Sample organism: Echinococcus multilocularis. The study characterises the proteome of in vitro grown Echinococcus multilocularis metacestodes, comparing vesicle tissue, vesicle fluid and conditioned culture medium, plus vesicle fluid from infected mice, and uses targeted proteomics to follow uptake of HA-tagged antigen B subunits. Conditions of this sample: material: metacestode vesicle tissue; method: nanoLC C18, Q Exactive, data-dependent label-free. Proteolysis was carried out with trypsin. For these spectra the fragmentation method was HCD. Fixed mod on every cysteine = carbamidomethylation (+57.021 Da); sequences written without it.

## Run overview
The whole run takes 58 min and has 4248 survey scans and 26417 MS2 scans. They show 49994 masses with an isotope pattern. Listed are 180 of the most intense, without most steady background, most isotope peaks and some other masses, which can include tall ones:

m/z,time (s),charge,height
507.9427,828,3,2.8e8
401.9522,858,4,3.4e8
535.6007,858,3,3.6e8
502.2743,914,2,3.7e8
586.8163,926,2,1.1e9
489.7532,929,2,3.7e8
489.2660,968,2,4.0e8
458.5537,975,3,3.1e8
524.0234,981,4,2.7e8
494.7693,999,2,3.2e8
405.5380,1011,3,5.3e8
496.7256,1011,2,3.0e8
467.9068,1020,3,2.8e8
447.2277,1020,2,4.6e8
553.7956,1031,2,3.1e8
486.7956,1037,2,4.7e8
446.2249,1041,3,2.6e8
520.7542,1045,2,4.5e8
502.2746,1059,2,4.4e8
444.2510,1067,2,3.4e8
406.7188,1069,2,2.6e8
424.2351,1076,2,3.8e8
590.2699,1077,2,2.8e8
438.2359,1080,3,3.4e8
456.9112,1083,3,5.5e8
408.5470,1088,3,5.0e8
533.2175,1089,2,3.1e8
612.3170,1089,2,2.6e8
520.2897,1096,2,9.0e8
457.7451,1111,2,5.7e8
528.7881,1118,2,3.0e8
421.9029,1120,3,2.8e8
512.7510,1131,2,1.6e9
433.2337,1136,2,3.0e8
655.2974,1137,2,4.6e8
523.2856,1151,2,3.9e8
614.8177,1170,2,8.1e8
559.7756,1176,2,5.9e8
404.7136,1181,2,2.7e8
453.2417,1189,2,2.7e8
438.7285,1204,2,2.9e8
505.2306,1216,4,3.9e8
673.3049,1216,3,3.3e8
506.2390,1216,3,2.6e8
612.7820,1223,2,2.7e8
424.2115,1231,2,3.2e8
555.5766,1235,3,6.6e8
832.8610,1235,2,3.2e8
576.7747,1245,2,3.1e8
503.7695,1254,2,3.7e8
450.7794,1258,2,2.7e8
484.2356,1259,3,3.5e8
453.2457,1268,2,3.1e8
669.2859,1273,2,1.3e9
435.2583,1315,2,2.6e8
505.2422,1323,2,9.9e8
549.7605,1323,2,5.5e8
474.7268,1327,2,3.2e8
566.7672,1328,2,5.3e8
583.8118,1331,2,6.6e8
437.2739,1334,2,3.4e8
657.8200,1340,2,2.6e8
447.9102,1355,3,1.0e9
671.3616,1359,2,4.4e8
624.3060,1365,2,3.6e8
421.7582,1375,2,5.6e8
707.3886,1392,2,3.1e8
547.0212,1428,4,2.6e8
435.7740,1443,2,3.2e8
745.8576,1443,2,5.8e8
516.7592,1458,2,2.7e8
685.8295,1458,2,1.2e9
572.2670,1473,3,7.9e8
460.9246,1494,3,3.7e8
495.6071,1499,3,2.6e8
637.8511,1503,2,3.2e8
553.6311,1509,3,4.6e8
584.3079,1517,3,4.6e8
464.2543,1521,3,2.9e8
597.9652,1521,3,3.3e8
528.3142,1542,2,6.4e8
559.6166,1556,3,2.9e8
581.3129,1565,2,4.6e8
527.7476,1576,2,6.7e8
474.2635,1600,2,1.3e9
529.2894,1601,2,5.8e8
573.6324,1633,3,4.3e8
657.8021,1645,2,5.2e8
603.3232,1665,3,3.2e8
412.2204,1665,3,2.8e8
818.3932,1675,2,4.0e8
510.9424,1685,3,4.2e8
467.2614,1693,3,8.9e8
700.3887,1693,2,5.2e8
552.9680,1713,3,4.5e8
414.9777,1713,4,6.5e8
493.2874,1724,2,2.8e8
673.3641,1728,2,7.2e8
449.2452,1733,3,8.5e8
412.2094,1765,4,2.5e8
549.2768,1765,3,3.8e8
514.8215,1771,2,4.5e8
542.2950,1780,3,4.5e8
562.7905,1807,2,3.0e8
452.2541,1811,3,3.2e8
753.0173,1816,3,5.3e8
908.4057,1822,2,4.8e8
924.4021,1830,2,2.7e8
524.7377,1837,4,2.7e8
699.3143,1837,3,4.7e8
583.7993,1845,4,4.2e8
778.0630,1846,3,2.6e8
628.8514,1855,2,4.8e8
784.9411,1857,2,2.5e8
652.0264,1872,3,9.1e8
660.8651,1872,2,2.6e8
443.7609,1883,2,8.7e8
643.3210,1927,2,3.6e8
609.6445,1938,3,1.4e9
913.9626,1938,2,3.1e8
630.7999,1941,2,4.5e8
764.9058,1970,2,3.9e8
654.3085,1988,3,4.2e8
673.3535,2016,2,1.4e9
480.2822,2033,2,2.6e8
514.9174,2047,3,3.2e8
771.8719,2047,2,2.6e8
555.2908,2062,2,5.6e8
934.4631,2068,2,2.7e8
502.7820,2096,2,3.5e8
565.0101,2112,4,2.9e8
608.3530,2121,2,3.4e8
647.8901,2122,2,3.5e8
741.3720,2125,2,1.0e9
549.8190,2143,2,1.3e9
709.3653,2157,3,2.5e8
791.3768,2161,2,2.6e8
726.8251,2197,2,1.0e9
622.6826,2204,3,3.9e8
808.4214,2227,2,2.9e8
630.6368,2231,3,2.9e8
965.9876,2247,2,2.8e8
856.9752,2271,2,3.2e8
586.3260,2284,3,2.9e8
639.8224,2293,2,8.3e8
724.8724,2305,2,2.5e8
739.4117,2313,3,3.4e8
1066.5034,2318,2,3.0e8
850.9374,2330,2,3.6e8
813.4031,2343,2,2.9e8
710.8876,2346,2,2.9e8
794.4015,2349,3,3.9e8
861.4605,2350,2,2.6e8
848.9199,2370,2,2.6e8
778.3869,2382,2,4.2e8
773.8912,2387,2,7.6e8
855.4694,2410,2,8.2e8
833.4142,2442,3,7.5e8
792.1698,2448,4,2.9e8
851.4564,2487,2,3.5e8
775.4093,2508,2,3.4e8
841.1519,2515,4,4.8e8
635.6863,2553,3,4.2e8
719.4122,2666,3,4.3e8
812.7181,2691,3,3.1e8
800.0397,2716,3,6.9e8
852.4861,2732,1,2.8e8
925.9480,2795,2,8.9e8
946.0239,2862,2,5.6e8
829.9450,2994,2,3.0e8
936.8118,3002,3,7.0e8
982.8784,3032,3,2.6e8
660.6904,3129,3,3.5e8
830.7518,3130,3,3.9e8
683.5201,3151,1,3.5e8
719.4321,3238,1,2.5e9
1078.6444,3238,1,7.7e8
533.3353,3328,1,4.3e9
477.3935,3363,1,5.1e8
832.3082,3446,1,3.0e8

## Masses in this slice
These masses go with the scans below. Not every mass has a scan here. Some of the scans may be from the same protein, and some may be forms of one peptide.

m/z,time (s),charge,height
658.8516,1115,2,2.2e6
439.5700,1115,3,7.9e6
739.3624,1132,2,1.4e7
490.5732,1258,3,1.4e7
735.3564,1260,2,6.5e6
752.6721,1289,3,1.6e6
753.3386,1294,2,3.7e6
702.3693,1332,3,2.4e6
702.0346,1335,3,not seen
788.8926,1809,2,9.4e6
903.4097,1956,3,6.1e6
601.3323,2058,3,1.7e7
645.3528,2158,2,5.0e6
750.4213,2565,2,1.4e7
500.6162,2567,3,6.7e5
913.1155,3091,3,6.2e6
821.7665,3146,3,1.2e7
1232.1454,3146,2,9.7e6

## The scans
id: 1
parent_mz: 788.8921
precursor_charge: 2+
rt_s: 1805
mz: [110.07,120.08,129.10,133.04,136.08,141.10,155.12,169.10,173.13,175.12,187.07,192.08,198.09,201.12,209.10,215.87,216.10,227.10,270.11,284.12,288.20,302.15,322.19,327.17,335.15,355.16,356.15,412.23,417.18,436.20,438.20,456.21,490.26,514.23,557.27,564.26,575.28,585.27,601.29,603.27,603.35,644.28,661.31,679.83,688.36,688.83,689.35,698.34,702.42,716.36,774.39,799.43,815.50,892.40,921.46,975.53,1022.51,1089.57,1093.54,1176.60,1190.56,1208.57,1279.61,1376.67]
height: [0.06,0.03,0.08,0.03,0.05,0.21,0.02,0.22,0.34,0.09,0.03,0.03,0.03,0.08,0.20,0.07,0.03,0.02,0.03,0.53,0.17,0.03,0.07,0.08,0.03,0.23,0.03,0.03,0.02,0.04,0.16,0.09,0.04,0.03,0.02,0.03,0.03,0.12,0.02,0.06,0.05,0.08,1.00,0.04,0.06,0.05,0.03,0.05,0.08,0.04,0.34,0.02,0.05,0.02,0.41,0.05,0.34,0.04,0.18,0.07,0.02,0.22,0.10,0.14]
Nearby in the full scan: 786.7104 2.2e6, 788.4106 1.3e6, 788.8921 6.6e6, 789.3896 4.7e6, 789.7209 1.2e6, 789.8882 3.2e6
Annotated peaks: y1 +R at 175.12 | y2 +C at 335.15 | y3 +T at 436.20 | y4 +Q at 564.26 | y5 +P at 661.31 | y6 +L at 774.39 | y7 +F at 921.46 | y8 +T at 1022.51 | y9 +A at 1093.54 | y10 +D at 1208.57 | y11 +A at 1279.61 | y12 +P at 1376.67 | y12++ at 688.83 | b2 +TV at 201.12 | y5-NH3 at 644.28 | y10-H2O at 1190.56 | y12-H2O++ at 679.83 | a2 at 173.13 | int(PA-CO) at 141.10 | int(PA) at 169.10 | int(AD) at 187.07 | int(PAD) at 284.12 | int(PQT) at 327.17 | int(PADA) at 355.16 | int(PADAT) at 456.21 | int(PADATF) at 603.27 | F immonium at 120.08 | C(cam) immonium at 133.04
First choice: TVPADATFLPQTCR, 99%
Source protein: Cat eye syndrome critical region protein 5 (EmuJ_000771600, A0A068YD55)

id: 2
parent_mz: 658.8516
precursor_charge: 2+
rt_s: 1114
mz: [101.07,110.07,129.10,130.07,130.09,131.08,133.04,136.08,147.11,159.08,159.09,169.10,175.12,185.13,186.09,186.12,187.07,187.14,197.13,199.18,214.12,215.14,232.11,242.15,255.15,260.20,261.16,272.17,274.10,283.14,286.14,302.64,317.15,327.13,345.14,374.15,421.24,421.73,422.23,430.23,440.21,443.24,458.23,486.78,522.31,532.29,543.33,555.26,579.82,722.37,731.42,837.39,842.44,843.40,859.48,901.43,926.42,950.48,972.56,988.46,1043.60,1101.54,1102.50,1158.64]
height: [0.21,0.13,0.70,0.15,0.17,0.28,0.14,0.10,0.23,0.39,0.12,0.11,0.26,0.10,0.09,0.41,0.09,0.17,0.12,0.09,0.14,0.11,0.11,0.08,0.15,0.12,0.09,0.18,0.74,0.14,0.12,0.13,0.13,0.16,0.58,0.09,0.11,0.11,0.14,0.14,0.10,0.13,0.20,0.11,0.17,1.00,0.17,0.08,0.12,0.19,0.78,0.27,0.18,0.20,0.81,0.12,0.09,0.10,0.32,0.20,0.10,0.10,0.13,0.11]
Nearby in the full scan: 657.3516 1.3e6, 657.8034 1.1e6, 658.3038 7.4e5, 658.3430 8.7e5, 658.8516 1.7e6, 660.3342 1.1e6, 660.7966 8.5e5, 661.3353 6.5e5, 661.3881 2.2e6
Annotated peaks: y1 +R at 175.12 | y2 +P at 272.17 | y4 +PY at 532.29 | y6 +AK at 731.42 | y7 +Q at 859.48 | y8 +L at 972.56 | y8++ at 486.78 | y9 +A at 1043.60 | y9++ at 522.31 | y10 +D at 1158.64 | y10++ at 579.82 | b2 +SA at 159.08 | b3 +D at 274.10 | b4 +A at 345.14 | b5 +L at 458.23 | y2-NH3 at 255.15 | y7-NH3++ at 421.73 | b4-H2O at 327.13 | b5-H2O at 440.21 | a2 at 131.08 | a4 at 317.15 | a5 at 430.23 | int(AL) at 185.13 | int(AD) at 187.07 | int(LQ) at 242.15 | Q immonium at 101.07 | Y immonium at 136.08
First choice: SADALQAKPYPR, 99%
Source protein: Metacestode specific membrane protein 1 (mmp1, Q8I7B9)

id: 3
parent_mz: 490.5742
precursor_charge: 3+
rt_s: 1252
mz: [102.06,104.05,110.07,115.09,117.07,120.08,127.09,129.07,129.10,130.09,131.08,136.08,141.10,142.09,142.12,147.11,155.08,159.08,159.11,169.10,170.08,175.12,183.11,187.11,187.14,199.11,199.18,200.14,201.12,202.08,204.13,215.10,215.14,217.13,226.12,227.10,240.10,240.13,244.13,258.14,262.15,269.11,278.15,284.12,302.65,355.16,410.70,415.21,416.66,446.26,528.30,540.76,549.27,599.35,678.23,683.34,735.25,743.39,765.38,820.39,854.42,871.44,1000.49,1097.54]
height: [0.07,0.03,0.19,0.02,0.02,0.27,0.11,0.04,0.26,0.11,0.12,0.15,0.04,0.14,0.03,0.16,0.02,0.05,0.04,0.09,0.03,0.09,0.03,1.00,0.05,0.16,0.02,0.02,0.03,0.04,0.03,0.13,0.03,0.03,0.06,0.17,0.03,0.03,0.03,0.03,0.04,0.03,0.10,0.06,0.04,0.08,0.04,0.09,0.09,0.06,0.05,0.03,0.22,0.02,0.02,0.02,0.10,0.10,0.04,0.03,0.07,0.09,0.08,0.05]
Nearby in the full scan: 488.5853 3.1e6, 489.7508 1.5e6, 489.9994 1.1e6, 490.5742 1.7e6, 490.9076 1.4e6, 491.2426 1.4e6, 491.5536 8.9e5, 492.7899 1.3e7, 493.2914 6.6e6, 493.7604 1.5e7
Annotated peaks: y1 +K at 147.11 | y2 +M at 278.15 | y3 +H at 415.21 | y4 +L at 528.30 | y6 +SQ at 743.39 | y7 +Q at 871.44 | y8 +E at 1000.49 | y9 +P at 1097.54 | y9++ at 549.27 | b2 +DV at 215.10 | y1-H2O at 129.10 | y1-NH3 at 130.09 | y7-NH3 at 854.42 | y9-NH3++ at 540.76 | b3-H2O at 284.12 | b4-H2O at 355.16 | a2 at 187.11 | int(SA-CO) at 131.08 | int(AP-CO) at 141.10 | int(SA) at 159.08 | int(AP) at 169.10 | int(PE-CO) at 199.11 | int(PE) at 227.10 | int(VSA-H2O) at 240.13 | int(VSA) at 258.14 | int(HM) at 269.11 | int(PEQSQL) at 683.34 | E immonium at 102.06 | M immonium at 104.05 | H immonium at 110.07
First choice: DVSAPEQSQLHMK, 99%
Source protein: Cat eye syndrome critical region protein 5 (EmuJ_000771600, A0A068YD55)

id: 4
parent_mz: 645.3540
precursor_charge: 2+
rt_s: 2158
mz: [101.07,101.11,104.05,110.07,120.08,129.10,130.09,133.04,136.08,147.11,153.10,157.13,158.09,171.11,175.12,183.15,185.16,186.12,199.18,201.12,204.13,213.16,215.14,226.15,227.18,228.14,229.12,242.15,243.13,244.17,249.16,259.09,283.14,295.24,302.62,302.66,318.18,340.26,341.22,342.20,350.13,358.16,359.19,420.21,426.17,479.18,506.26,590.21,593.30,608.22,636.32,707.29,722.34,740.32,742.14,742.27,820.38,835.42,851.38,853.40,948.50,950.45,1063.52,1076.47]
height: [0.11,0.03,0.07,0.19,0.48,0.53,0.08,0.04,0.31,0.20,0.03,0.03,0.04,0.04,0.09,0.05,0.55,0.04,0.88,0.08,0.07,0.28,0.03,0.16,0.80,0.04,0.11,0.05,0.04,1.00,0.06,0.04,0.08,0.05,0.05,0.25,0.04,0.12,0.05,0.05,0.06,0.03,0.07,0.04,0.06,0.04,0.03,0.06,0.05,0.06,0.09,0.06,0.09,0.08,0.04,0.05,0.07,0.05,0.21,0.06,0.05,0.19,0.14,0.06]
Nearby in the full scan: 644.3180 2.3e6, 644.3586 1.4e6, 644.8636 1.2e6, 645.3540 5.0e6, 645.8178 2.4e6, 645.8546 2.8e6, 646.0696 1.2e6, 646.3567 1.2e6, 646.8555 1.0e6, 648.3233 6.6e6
Annotated peaks: y1 +K at 147.11 | y2 +P at 244.17 | y3 +D at 359.19 | y4 +F at 506.26 | y6 +ES at 722.34 | y7 +E at 851.38 | y8 +V at 950.45 | y9 +L at 1063.52 | b2 +LL at 227.18 | b3 +L at 340.26 | y1-H2O at 129.10 | y1-NH3 at 130.09 | y2-H2O at 226.15 | a2 at 199.18 | int(LV-CO) at 185.16 | int(VE-CO) at 201.12 | int(LV) at 213.16 | int(VE) at 229.12 | int(EE) at 259.09 | int(LVE) at 342.20 | int(SFD) at 350.13 | int(VEE) at 358.16 | int(ESFD) at 479.18 | K immonium at 101.11 | F immonium at 120.08
First choice: LLLVEESFDPK, 99%
Source protein: Cat eye syndrome critical region protein 5 (EmuJ_000771600, A0A068YD55)

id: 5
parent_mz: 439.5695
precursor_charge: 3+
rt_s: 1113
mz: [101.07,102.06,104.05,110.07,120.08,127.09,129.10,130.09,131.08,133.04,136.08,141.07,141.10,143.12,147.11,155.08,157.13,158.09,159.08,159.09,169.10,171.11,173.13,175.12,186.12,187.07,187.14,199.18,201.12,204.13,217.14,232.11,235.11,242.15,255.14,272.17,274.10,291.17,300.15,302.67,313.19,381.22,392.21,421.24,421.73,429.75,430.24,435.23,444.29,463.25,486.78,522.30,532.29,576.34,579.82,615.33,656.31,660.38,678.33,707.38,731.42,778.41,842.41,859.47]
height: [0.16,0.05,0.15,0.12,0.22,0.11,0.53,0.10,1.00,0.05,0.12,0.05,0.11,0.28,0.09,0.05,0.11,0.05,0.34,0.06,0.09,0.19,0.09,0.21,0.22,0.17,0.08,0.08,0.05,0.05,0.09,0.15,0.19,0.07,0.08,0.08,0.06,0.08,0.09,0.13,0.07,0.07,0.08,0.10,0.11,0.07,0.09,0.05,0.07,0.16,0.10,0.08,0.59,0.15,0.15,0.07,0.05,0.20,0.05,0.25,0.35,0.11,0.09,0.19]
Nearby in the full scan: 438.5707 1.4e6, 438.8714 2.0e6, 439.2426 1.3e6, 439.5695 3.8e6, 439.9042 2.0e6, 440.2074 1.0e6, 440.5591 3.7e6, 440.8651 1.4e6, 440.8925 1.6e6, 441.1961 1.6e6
The same neutral mass as scan 2, at another charge and at about the same time. Shared peaks include scan 2's y1, y2, y4, y6, y7, y8++, y9++ and y10++.
Annotated peaks: y1 +R at 175.12 | y2 +P at 272.17 | y3 +Y at 435.23 | y4 +P at 532.29 | y5 +K at 660.38 | y6 +A at 731.42 | y7 +Q at 859.47 | y7++ at 430.24 | y8++ +L at 486.78 | y9++ +A at 522.30 | y10++ +D at 579.82 | y11++ +A at 615.33 | b2 +SA at 159.08 | b3 +D at 274.10 | y1-NH3 at 158.09 | y2-NH3 at 255.14 | y7-NH3++ at 421.73 | b2-H2O at 141.07 | a2 at 131.08 | int(AD) at 187.07 | int(LQ) at 242.15 | int(DAL) at 300.15 | int(ALQ) at 313.19 | Q immonium at 101.07 | Y immonium at 136.08
First choice: SADALQAKPYPR, 99%
Source protein: Metacestode specific membrane protein 1 (mmp1, Q8I7B9)
Further peaks fit a co-eluting peptide: TAMTALGSK [z=2] - y1 at 147.11 | y3 at 291.17 | y6 at 576.34 | y7 at 707.38 | y8 at 778.41

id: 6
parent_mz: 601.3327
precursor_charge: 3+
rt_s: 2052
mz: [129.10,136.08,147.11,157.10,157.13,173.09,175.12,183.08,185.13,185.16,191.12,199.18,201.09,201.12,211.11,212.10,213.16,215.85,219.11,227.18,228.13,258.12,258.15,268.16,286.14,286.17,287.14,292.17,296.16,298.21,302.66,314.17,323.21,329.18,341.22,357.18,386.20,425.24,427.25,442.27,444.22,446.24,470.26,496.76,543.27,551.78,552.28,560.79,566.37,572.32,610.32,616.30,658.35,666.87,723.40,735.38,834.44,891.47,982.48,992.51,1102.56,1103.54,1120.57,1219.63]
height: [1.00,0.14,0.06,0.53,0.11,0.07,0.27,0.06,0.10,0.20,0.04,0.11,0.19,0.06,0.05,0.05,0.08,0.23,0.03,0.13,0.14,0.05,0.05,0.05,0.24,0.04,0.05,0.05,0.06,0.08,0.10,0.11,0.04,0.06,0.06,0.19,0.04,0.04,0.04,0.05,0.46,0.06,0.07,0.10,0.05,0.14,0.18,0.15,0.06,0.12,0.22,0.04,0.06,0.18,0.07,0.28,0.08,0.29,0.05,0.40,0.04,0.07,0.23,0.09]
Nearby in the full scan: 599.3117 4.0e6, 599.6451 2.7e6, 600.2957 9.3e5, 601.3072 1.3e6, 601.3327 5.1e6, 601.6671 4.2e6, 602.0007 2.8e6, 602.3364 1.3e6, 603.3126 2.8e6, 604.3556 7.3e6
Annotated peaks: y1 +R at 175.12 | y4 +PGD at 444.22 | y5 +K at 572.32 | y6 +Y at 735.38 | y7 +V at 834.44 | y8 +G at 891.47 | y8++ at 446.24 | y9 +T at 992.51 | y9++ at 496.76 | y10 +Q at 1120.57 | y10++ at 560.79 | y11 +V at 1219.63 | y11++ at 610.32 | y12++ +L at 666.87 | y13++ +I at 723.40 | b2 +GV at 157.10 | b3 +E at 286.14 | b4 +A at 357.18 | b5 +I at 470.26 | y10-H2O at 1102.56 | y10-NH3 at 1103.54 | y10-H2O++ at 551.78 | y10-NH3++ at 552.28 | y12-NH3++ at 658.35 | a2 at 129.10 | a3 at 258.15 | a4 at 329.18 | a5 at 442.27 | int(AI-CO) at 157.13 | int(EA-CO) at 173.09 | int(EA-H2O) at 183.08 | int(AI) at 185.13 | int(LV-CO) at 185.16 | int(IL-CO) at 199.18 | int(EA) at 201.09 | int(LV) at 213.16 | int(IL) at 227.18 | int(VQ) at 228.13 | int(QTG) at 287.14 | int(YK) at 292.17 | int(EAI-H2O) at 296.16 | int(AIL) at 298.21 | int(EAI) at 314.17 | int(LVQ) at 341.22 | int(VQTG) at 386.20 | int(EAIL) at 427.25 | Y immonium at 136.08
First choice: GVEAILVQTGVYKPGDR, 99%
Source protein: Cat eye syndrome critical region protein 5 (EmuJ_000771600, A0A068YD55)

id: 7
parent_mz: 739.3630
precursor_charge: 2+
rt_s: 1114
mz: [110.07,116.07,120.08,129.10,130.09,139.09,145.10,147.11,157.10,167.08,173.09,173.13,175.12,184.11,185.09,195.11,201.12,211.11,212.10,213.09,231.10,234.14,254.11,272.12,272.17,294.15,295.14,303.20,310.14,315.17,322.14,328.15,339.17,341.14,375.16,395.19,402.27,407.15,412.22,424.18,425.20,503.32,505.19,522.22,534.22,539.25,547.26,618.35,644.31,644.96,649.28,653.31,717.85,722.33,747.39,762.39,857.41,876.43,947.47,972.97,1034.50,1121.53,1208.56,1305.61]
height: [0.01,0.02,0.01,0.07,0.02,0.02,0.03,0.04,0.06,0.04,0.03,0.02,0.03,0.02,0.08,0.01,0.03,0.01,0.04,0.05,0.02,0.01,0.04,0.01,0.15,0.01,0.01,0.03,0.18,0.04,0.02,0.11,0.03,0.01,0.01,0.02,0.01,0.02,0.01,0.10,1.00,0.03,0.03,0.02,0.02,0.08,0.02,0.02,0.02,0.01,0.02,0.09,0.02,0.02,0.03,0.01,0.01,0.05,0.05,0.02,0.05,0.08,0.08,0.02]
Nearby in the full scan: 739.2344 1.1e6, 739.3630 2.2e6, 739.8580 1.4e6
Annotated peaks: y1 +K at 147.11 | y3 +GV at 303.20 | y4 +V at 402.27 | y5 +T at 503.32 | y6 +D at 618.35 | y7 +E at 747.39 | y8 +E at 876.43 | y9 +A at 947.47 | y10 +S at 1034.50 | y11 +S at 1121.53 | y12 +S at 1208.56 | y13 +P at 1305.61 | y13++ at 653.31 | b2 +AT at 173.09 | y1-H2O at 129.10 | y1-NH3 at 130.09 | y13-H2O++ at 644.31 | b4-H2O at 339.17 | a2 at 145.10 | int(PSS-H2O) at 254.11 | int(PSS) at 272.12
First choice: ATPSSSAEEDTVGVK, 90%
Source protein: Phosphodiesterase (EmuJ_000416500, A0A068Y3V5)

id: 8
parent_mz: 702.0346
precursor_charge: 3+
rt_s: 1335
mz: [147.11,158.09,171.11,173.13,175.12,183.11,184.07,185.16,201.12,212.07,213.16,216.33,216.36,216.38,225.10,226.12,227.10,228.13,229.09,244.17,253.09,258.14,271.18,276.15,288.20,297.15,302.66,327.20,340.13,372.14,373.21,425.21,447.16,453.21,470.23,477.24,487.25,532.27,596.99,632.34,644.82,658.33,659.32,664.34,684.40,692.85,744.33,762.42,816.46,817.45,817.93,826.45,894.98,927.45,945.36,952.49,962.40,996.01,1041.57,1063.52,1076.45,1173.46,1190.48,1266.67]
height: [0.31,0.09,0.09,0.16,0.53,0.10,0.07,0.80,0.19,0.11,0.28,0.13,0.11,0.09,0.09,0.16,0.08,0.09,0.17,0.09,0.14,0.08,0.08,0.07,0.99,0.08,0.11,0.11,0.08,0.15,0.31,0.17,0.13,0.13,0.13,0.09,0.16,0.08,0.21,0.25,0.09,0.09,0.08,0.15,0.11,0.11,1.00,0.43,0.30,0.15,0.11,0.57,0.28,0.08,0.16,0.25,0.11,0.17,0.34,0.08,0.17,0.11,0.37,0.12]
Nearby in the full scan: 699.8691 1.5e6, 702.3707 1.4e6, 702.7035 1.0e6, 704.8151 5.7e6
Annotated peaks: y1 +R at 175.12 | y2 +L at 288.20 | y5 +SQE at 632.34 | y6++ +I at 373.21 | y7 +A at 816.46 | y9 +PQ at 1041.57 | y11 +PQ at 1266.67 | y13++ +TR at 762.42 | y14++ +Q at 826.45 | y15++ +H at 894.98 | y15+++ at 596.99 | y16++ +D at 952.49 | y17++ +S at 996.01 | y17+++ at 664.34 | b2 +IS at 201.12 | b4 +DH at 453.21 | b9 at 1063.52 | b9++ at 532.27 | b11++ +PQ at 644.82 | y1-NH3 at 158.09 | y2-NH3 at 271.18 | y14-H2O++ at 817.45 | y14-NH3++ at 817.93 | b2-H2O at 183.11 | a2 at 173.13 | a4 at 425.21 | int(DH-CO) at 225.10 | int(PQ) at 226.12 | int(DH) at 253.09 | int(PQA) at 297.15 | int(SDH) at 340.13
First choice: ISDHQTRPQPQAISQELR, 99%
Source protein: Metacestode specific membrane protein 1 (mmp1, Q8I7B9)

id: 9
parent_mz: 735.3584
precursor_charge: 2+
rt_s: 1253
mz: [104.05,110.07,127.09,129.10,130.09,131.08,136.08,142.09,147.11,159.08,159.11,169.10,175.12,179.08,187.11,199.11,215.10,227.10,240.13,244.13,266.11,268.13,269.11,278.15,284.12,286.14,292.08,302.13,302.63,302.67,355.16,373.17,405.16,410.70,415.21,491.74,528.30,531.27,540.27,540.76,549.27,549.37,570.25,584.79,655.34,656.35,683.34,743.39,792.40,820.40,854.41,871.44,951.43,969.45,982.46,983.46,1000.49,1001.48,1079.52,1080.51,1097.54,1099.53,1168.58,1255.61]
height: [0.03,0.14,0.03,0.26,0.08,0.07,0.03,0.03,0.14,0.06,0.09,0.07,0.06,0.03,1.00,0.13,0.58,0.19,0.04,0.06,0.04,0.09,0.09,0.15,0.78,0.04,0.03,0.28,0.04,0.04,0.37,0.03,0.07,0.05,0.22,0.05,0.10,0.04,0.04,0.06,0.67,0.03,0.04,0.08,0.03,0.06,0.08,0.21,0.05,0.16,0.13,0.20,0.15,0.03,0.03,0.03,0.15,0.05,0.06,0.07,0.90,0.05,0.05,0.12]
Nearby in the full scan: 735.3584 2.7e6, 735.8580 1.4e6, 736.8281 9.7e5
Same neutral mass as scan 3, at another charge and at about the same time. Recurring here: scan 3's y2, y3, y4, y6, y7, y8, y9 and y9++.
Annotated peaks: y1 +K at 147.11 | y2 +M at 278.15 | y3 +H at 415.21 | y4 +L at 528.30 | y5 +Q at 656.35 | y6 +S at 743.39 | y7 +Q at 871.44 | y8 +E at 1000.49 | y9 +P at 1097.54 | y9++ at 549.27 | y10 +A at 1168.58 | y10++ at 584.79 | y11 +S at 1255.61 | b2 +DV at 215.10 | b3 +S at 302.13 | b4 +A at 373.17 | y1-H2O at 129.10 | y1-NH3 at 130.09 | y7-NH3 at 854.41 | y8-NH3 at 983.46 | y8-H2O++ at 491.74 | y9-H2O at 1079.52 | y9-NH3 at 1080.51 | y9-H2O++ at 540.27 | y9-NH3++ at 540.76 | b3-H2O at 284.12 | b4-H2O at 355.16 | a2 at 187.11 | int(SA-CO) at 131.08 | int(SA) at 159.08 | int(AP) at 169.10 | int(PE-CO) at 199.11 | int(PE) at 227.10 | int(HM) at 269.11 | int(PEQSQ) at 570.25 | int(PEQSQL) at 683.34 | M immonium at 104.05 | H immonium at 110.07
First choice: DVSAPEQSQLHMK, 99%
Source protein: Cat eye syndrome critical region protein 5 (EmuJ_000771600, A0A068YD55)

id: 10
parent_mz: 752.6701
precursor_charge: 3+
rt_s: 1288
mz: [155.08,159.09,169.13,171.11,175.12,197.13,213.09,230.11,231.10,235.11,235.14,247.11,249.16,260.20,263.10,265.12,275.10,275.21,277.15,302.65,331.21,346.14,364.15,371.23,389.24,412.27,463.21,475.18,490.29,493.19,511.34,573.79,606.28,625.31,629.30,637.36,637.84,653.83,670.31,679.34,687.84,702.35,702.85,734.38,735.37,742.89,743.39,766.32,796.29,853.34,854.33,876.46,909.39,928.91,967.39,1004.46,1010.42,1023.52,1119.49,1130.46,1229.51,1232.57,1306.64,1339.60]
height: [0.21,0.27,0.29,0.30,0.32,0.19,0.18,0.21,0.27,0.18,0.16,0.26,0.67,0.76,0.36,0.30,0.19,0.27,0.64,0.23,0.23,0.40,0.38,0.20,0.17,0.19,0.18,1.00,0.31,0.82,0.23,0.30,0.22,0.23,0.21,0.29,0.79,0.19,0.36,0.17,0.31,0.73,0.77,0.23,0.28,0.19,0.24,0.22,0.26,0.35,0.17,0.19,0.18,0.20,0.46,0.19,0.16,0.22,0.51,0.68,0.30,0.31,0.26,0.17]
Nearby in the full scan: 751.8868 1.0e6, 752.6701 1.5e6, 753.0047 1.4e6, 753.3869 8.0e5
Annotated peaks: y1 +R at 175.12 | y3 +GV at 331.21 | y9 at 1004.46 | y10 +D at 1119.49 | y11 +I at 1232.57 | y16++ at 928.91 | b2 +AV at 171.11
First choice: AVTQDEDQHIDDENSVEGVR, 90%
Source protein: Phosphodiesterase (EmuJ_000416500, A0A068Y3V5)

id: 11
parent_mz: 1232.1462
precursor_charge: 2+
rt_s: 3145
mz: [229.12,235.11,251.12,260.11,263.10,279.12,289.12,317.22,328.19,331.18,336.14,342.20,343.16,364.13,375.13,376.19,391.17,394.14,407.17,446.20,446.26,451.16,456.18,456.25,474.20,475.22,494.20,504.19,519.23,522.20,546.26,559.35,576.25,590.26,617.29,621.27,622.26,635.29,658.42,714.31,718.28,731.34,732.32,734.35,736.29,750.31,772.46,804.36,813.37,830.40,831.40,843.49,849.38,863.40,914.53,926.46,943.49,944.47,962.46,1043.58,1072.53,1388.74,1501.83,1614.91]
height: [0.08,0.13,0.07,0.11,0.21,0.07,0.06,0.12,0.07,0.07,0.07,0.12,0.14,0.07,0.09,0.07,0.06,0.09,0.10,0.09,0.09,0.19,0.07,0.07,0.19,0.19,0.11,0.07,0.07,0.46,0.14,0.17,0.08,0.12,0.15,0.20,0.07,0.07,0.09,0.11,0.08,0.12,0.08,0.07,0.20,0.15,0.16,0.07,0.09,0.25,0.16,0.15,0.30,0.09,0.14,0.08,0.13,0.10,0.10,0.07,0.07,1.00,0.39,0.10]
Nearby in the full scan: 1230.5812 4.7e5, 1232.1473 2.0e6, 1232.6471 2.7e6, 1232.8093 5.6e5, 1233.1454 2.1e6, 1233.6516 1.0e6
Annotated peaks: y3 +GIK at 317.22 | y4 +E at 446.26 | y5 +L at 559.35 | y6 +V at 658.42 | y7 +N at 772.46 | y8 +A at 843.49 | y9 +A at 914.53 | y10 +E at 1043.58 | y13 +PTF at 1388.74 | y14 +L at 1501.83 | y15 +I at 1614.91 | b2 +DF at 263.10 | b3 +M at 394.14 | b4 +G at 451.16 | b5 +A at 522.20 | b6 +V at 621.27 | b7 +D at 736.29 | b8 +L at 849.38 | b9 +I at 962.46 | b5-H2O at 504.19 | b7-H2O at 718.28 | a2 at 235.11 | int(DL) at 229.12 | int(FM-CO) at 251.12 | int(MGA) at 260.11 | int(FM) at 279.12 | int(FMG) at 336.14 | int(DLI) at 342.20 | int(GAVD) at 343.16 | int(FMGA) at 407.17 | int(PTFE) at 475.22 | int(PTFEA) at 546.26 | int(PTFEAA) at 617.29
First choice: DFMGAVDLILPTFEAANVLEGIK, 99%
Source protein: Cat eye syndrome critical region protein 5 (EmuJ_000771600, A0A068YD55)

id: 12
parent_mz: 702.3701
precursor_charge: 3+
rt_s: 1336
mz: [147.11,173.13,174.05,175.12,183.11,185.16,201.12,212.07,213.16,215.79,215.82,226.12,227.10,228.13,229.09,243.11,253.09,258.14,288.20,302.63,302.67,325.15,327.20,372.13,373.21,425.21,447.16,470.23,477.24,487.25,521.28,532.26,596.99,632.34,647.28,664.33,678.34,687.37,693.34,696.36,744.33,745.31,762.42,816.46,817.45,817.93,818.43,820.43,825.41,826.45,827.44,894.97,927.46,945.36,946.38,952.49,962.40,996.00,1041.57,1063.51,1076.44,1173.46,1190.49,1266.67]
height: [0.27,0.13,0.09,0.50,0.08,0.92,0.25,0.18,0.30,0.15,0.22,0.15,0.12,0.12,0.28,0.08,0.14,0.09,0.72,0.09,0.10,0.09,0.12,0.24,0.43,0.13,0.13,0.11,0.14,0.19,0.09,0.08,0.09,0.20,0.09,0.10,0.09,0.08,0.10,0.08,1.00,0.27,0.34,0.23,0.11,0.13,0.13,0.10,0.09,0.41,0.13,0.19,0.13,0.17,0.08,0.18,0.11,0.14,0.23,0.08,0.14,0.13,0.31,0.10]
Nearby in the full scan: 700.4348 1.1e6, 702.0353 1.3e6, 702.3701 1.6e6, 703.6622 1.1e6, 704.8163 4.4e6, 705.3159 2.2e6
Annotated peaks: y1 +R at 175.12 | y2 +L at 288.20 | y5 +SQE at 632.34 | y6++ +I at 373.21 | y7 +A at 816.46 | y9 +PQ at 1041.57 | y9++ at 521.28 | y11 +PQ at 1266.67 | y13++ +TR at 762.42 | y14++ +Q at 826.45 | y15++ +H at 894.97 | y15+++ at 596.99 | y16++ +D at 952.49 | y17++ +S at 996.00 | y17+++ at 664.33 | b2 +IS at 201.12 | b4++ +DH at 227.10 | b9 at 1063.51 | b9++ at 532.26 | y14-H2O++ at 817.45 | y14-NH3++ at 817.93 | b2-H2O at 183.11 | a2 at 173.13 | prec-NH3+++ at 696.36 | int(QPQA) at 425.21
First choice: ISDHQTRPQPQAISQELR picked at isotope +1, 99%
Source protein: Metacestode specific membrane protein 1 (mmp1, Q8I7B9)

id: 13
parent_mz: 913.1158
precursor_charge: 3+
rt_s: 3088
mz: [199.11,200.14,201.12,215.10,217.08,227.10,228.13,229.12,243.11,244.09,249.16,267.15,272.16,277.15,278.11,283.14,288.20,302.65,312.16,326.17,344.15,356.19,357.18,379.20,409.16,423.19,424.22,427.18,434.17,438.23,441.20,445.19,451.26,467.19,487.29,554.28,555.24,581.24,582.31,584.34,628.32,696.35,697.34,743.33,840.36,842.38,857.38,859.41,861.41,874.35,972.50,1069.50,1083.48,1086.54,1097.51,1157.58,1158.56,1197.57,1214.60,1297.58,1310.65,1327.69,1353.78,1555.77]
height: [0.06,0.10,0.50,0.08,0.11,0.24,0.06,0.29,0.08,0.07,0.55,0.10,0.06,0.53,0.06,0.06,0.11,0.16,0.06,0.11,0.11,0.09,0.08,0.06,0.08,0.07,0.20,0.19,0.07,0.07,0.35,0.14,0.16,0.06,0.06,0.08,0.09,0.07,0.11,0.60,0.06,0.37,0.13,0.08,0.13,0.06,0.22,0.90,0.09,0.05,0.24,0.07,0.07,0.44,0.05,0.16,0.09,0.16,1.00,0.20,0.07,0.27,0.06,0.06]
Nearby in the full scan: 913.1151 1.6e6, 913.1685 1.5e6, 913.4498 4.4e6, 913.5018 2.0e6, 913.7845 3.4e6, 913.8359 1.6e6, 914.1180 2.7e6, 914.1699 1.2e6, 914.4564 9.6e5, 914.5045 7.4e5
Annotated peaks: y2 +LR at 288.20 | y3 +Y at 451.26 | y4 +M at 582.31 | y5 +N at 696.35 | y6 +Y at 859.41 | y7 +L at 972.50 | y8 +N at 1086.54 | y9 +A at 1157.58 | y10 +G at 1214.60 | y11 +L at 1327.69 | y13 +DI at 1555.77 | b2 +IY at 277.15 | b3 +F at 424.22 | b5 +FG at 628.32 | b6 +D at 743.33 | b7 +N at 857.38 | b9 +PE at 1083.48 | b11 +VD at 1297.58 | y4-NH3++ at 283.14 | y6-NH3 at 842.38 | y8-NH3 at 1069.50 | y10-NH3 at 1197.57 | y11-NH3 at 1310.65 | b7-NH3 at 840.36 | a2 at 249.16 | int(PE-CO) at 199.11 | int(NL-CO) at 200.14 | int(VD) at 215.10 | int(PE) at 227.10 | int(NL) at 228.13 | int(GAN) at 243.11 | int(YN) at 278.11 | int(PEV) at 326.17 | int(LGAN) at 356.19 | int(YNM) at 409.16 | int(FGDN) at 434.17 | int(PEVD) at 441.20 | int(FFGD) at 467.19 | int(PEVDI) at 554.28
First choice: IYFFGDNPEVDILGANLYNMYLR, 99%
Source protein: Cat eye syndrome critical region protein 5 (EmuJ_000771600, A0A068YD55)
Further peaks fit a co-eluting peptide: DLDTISAIDQIQASLLEITLPPDKK [z=3] - b2 at 229.12 | b3 at 344.15 | b4 at 445.19 | y4 at 487.29 | y5 at 584.34

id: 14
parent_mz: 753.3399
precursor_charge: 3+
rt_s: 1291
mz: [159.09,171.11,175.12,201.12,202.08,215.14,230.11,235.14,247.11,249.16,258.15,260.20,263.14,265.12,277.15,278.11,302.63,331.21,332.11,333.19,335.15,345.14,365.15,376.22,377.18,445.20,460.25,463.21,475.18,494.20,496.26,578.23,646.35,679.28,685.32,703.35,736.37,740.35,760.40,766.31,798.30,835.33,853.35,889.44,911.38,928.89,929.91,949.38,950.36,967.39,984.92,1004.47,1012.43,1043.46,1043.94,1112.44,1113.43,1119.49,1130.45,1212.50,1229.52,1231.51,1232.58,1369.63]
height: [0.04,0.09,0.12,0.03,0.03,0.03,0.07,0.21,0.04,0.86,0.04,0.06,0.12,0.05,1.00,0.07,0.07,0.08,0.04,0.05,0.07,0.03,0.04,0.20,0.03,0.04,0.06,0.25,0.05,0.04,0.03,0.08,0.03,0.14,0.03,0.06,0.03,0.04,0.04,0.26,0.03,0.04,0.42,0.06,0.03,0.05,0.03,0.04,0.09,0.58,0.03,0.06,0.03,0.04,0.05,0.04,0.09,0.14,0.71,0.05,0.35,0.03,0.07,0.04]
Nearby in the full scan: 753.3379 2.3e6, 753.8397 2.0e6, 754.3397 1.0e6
Annotated peaks: y1 +R at 175.12 | y3 +GV at 331.21 | y4 +E at 460.25 | y6 +SV at 646.35 | y7 +N at 760.40 | y8 +E at 889.44 | y9 +D at 1004.47 | y10 +D at 1119.49 | y11 +I at 1232.58 | y12 +H at 1369.63 | y12++ at 685.32 | y16++ at 928.89 | y18++ +TQ at 1043.46 | b2 +AV at 171.11 | y13-H2O++ at 740.35
First choice: AVTQDEDQHIDDENSVEGVR picked at isotope +2, 90%
Source protein: Phosphodiesterase (EmuJ_000416500, A0A068Y3V5)

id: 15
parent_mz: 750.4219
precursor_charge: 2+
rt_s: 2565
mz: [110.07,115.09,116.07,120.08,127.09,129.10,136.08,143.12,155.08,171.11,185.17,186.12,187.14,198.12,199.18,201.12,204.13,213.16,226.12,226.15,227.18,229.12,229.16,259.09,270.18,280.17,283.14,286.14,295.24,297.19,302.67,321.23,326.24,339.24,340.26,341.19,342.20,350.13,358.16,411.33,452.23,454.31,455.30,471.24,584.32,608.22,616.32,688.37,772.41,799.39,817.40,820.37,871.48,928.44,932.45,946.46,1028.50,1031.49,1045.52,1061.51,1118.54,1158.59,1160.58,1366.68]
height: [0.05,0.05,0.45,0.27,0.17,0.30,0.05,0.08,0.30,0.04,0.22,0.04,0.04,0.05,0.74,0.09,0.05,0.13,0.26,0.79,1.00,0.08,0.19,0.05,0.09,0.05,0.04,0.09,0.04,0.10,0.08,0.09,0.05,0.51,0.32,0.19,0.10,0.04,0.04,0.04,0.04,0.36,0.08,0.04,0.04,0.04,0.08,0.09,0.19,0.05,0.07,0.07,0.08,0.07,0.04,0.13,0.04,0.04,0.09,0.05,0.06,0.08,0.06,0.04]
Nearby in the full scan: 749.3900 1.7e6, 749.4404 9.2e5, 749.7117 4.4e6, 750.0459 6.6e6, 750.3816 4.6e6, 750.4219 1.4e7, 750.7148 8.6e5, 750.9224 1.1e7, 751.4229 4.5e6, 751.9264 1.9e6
Against scan 4, the neutral mass is about 210.14 Da heavier. Shared peaks include scan 4's b2 and b3. Moved by the same mass: that scan's y2 to 454.31 (y4 here), y7 to 1061.51 (y9 here), y8 to 1160.58 (y10 here).
Annotated peaks: y1 +P at 116.07 | y2 +L at 229.16 | y4 +PK at 454.31 | y9 at 1061.51 | y10 +V at 1160.58 | b2 +LL at 227.18 | b3 +L at 340.26 | y3-H2O at 339.24 | a2 at 199.18 | int(LLV) at 326.24 | int(LVE) at 342.20 | int(SFD) at 350.13 | int(VEE) at 358.16 | F immonium at 120.08
First choice: LLLVEESFDPKLP, 99%
Source protein: Cat eye syndrome critical region protein 5 (EmuJ_000771600, A0A068YD55)
Further peaks fit a co-eluting peptide: GPAVGIDLGTTFSCVGVFQHGK [z=3] - b2 at 155.08 | y2 at 204.13 | b3 at 226.12 | y5 at 616.32 | y8 at 871.48 | y10 at 1118.54

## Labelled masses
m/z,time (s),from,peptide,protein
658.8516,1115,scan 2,SADALQAKPYPR,mmp1
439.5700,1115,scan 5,SADALQAKPYPR,mmp1
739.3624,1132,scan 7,ATPSSSAEEDTVGVK,Phosphodiesterase (A0A068Y3V5)
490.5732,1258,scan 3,DVSAPEQSQLHMK,Cat eye syndrome critical region protein 5 (A0A068YD55)
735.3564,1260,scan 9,DVSAPEQSQLHMK,Cat eye syndrome critical region protein 5 (A0A068YD55)
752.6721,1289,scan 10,AVTQDEDQHIDDENSVEGVR,Phosphodiesterase (A0A068Y3V5)
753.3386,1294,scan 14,AVTQDEDQHIDDENSVEGVR picked at isotope +2,Phosphodiesterase (A0A068Y3V5)
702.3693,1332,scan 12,ISDHQTRPQPQAISQELR picked at isotope +1,mmp1
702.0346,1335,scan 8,ISDHQTRPQPQAISQELR,mmp1
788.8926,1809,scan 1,TVPADATFLPQTCR,Cat eye syndrome critical region protein 5 (A0A068YD55)
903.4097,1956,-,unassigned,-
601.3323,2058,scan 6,GVEAILVQTGVYKPGDR,Cat eye syndrome critical region protein 5 (A0A068YD55)
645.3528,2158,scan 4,LLLVEESFDPK,Cat eye syndrome critical region protein 5 (A0A068YD55)
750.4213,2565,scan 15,LLLVEESFDPKLP,Cat eye syndrome critical region protein 5 (A0A068YD55)
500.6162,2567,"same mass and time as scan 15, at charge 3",LLLVEESFDPKLP,Cat eye syndrome critical region protein 5 (A0A068YD55)
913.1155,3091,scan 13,IYFFGDNPEVDILGANLYNMYLR,Cat eye syndrome critical region protein 5 (A0A068YD55)
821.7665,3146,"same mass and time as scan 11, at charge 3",DFMGAVDLILPTFEAANVLEGIK,Cat eye syndrome critical region protein 5 (A0A068YD55)
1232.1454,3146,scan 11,DFMGAVDLILPTFEAANVLEGIK,Cat eye syndrome critical region protein 5 (A0A068YD55)

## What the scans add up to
- Scans 1, 3, 4, 6, 9, 11, 13 and 15: 7 peptides of Cat eye syndrome critical region protein 5 (EmuJ_000771600, A0A068YD55). These scans cover residues 311-333, 343-355, 363-393 and 406-441 of its 441 residues.
- Scans 2, 5, 8 and 12: 2 peptides of Metacestode specific membrane protein 1 (mmp1, Q8I7B9). These scans cover residues 101-112 and 127-144 of its 235 residues.
- Scans 7, 10 and 14: 2 peptides of Phosphodiesterase (EmuJ_000416500, A0A068Y3V5). These scans cover residues 593-627 of its 794 residues.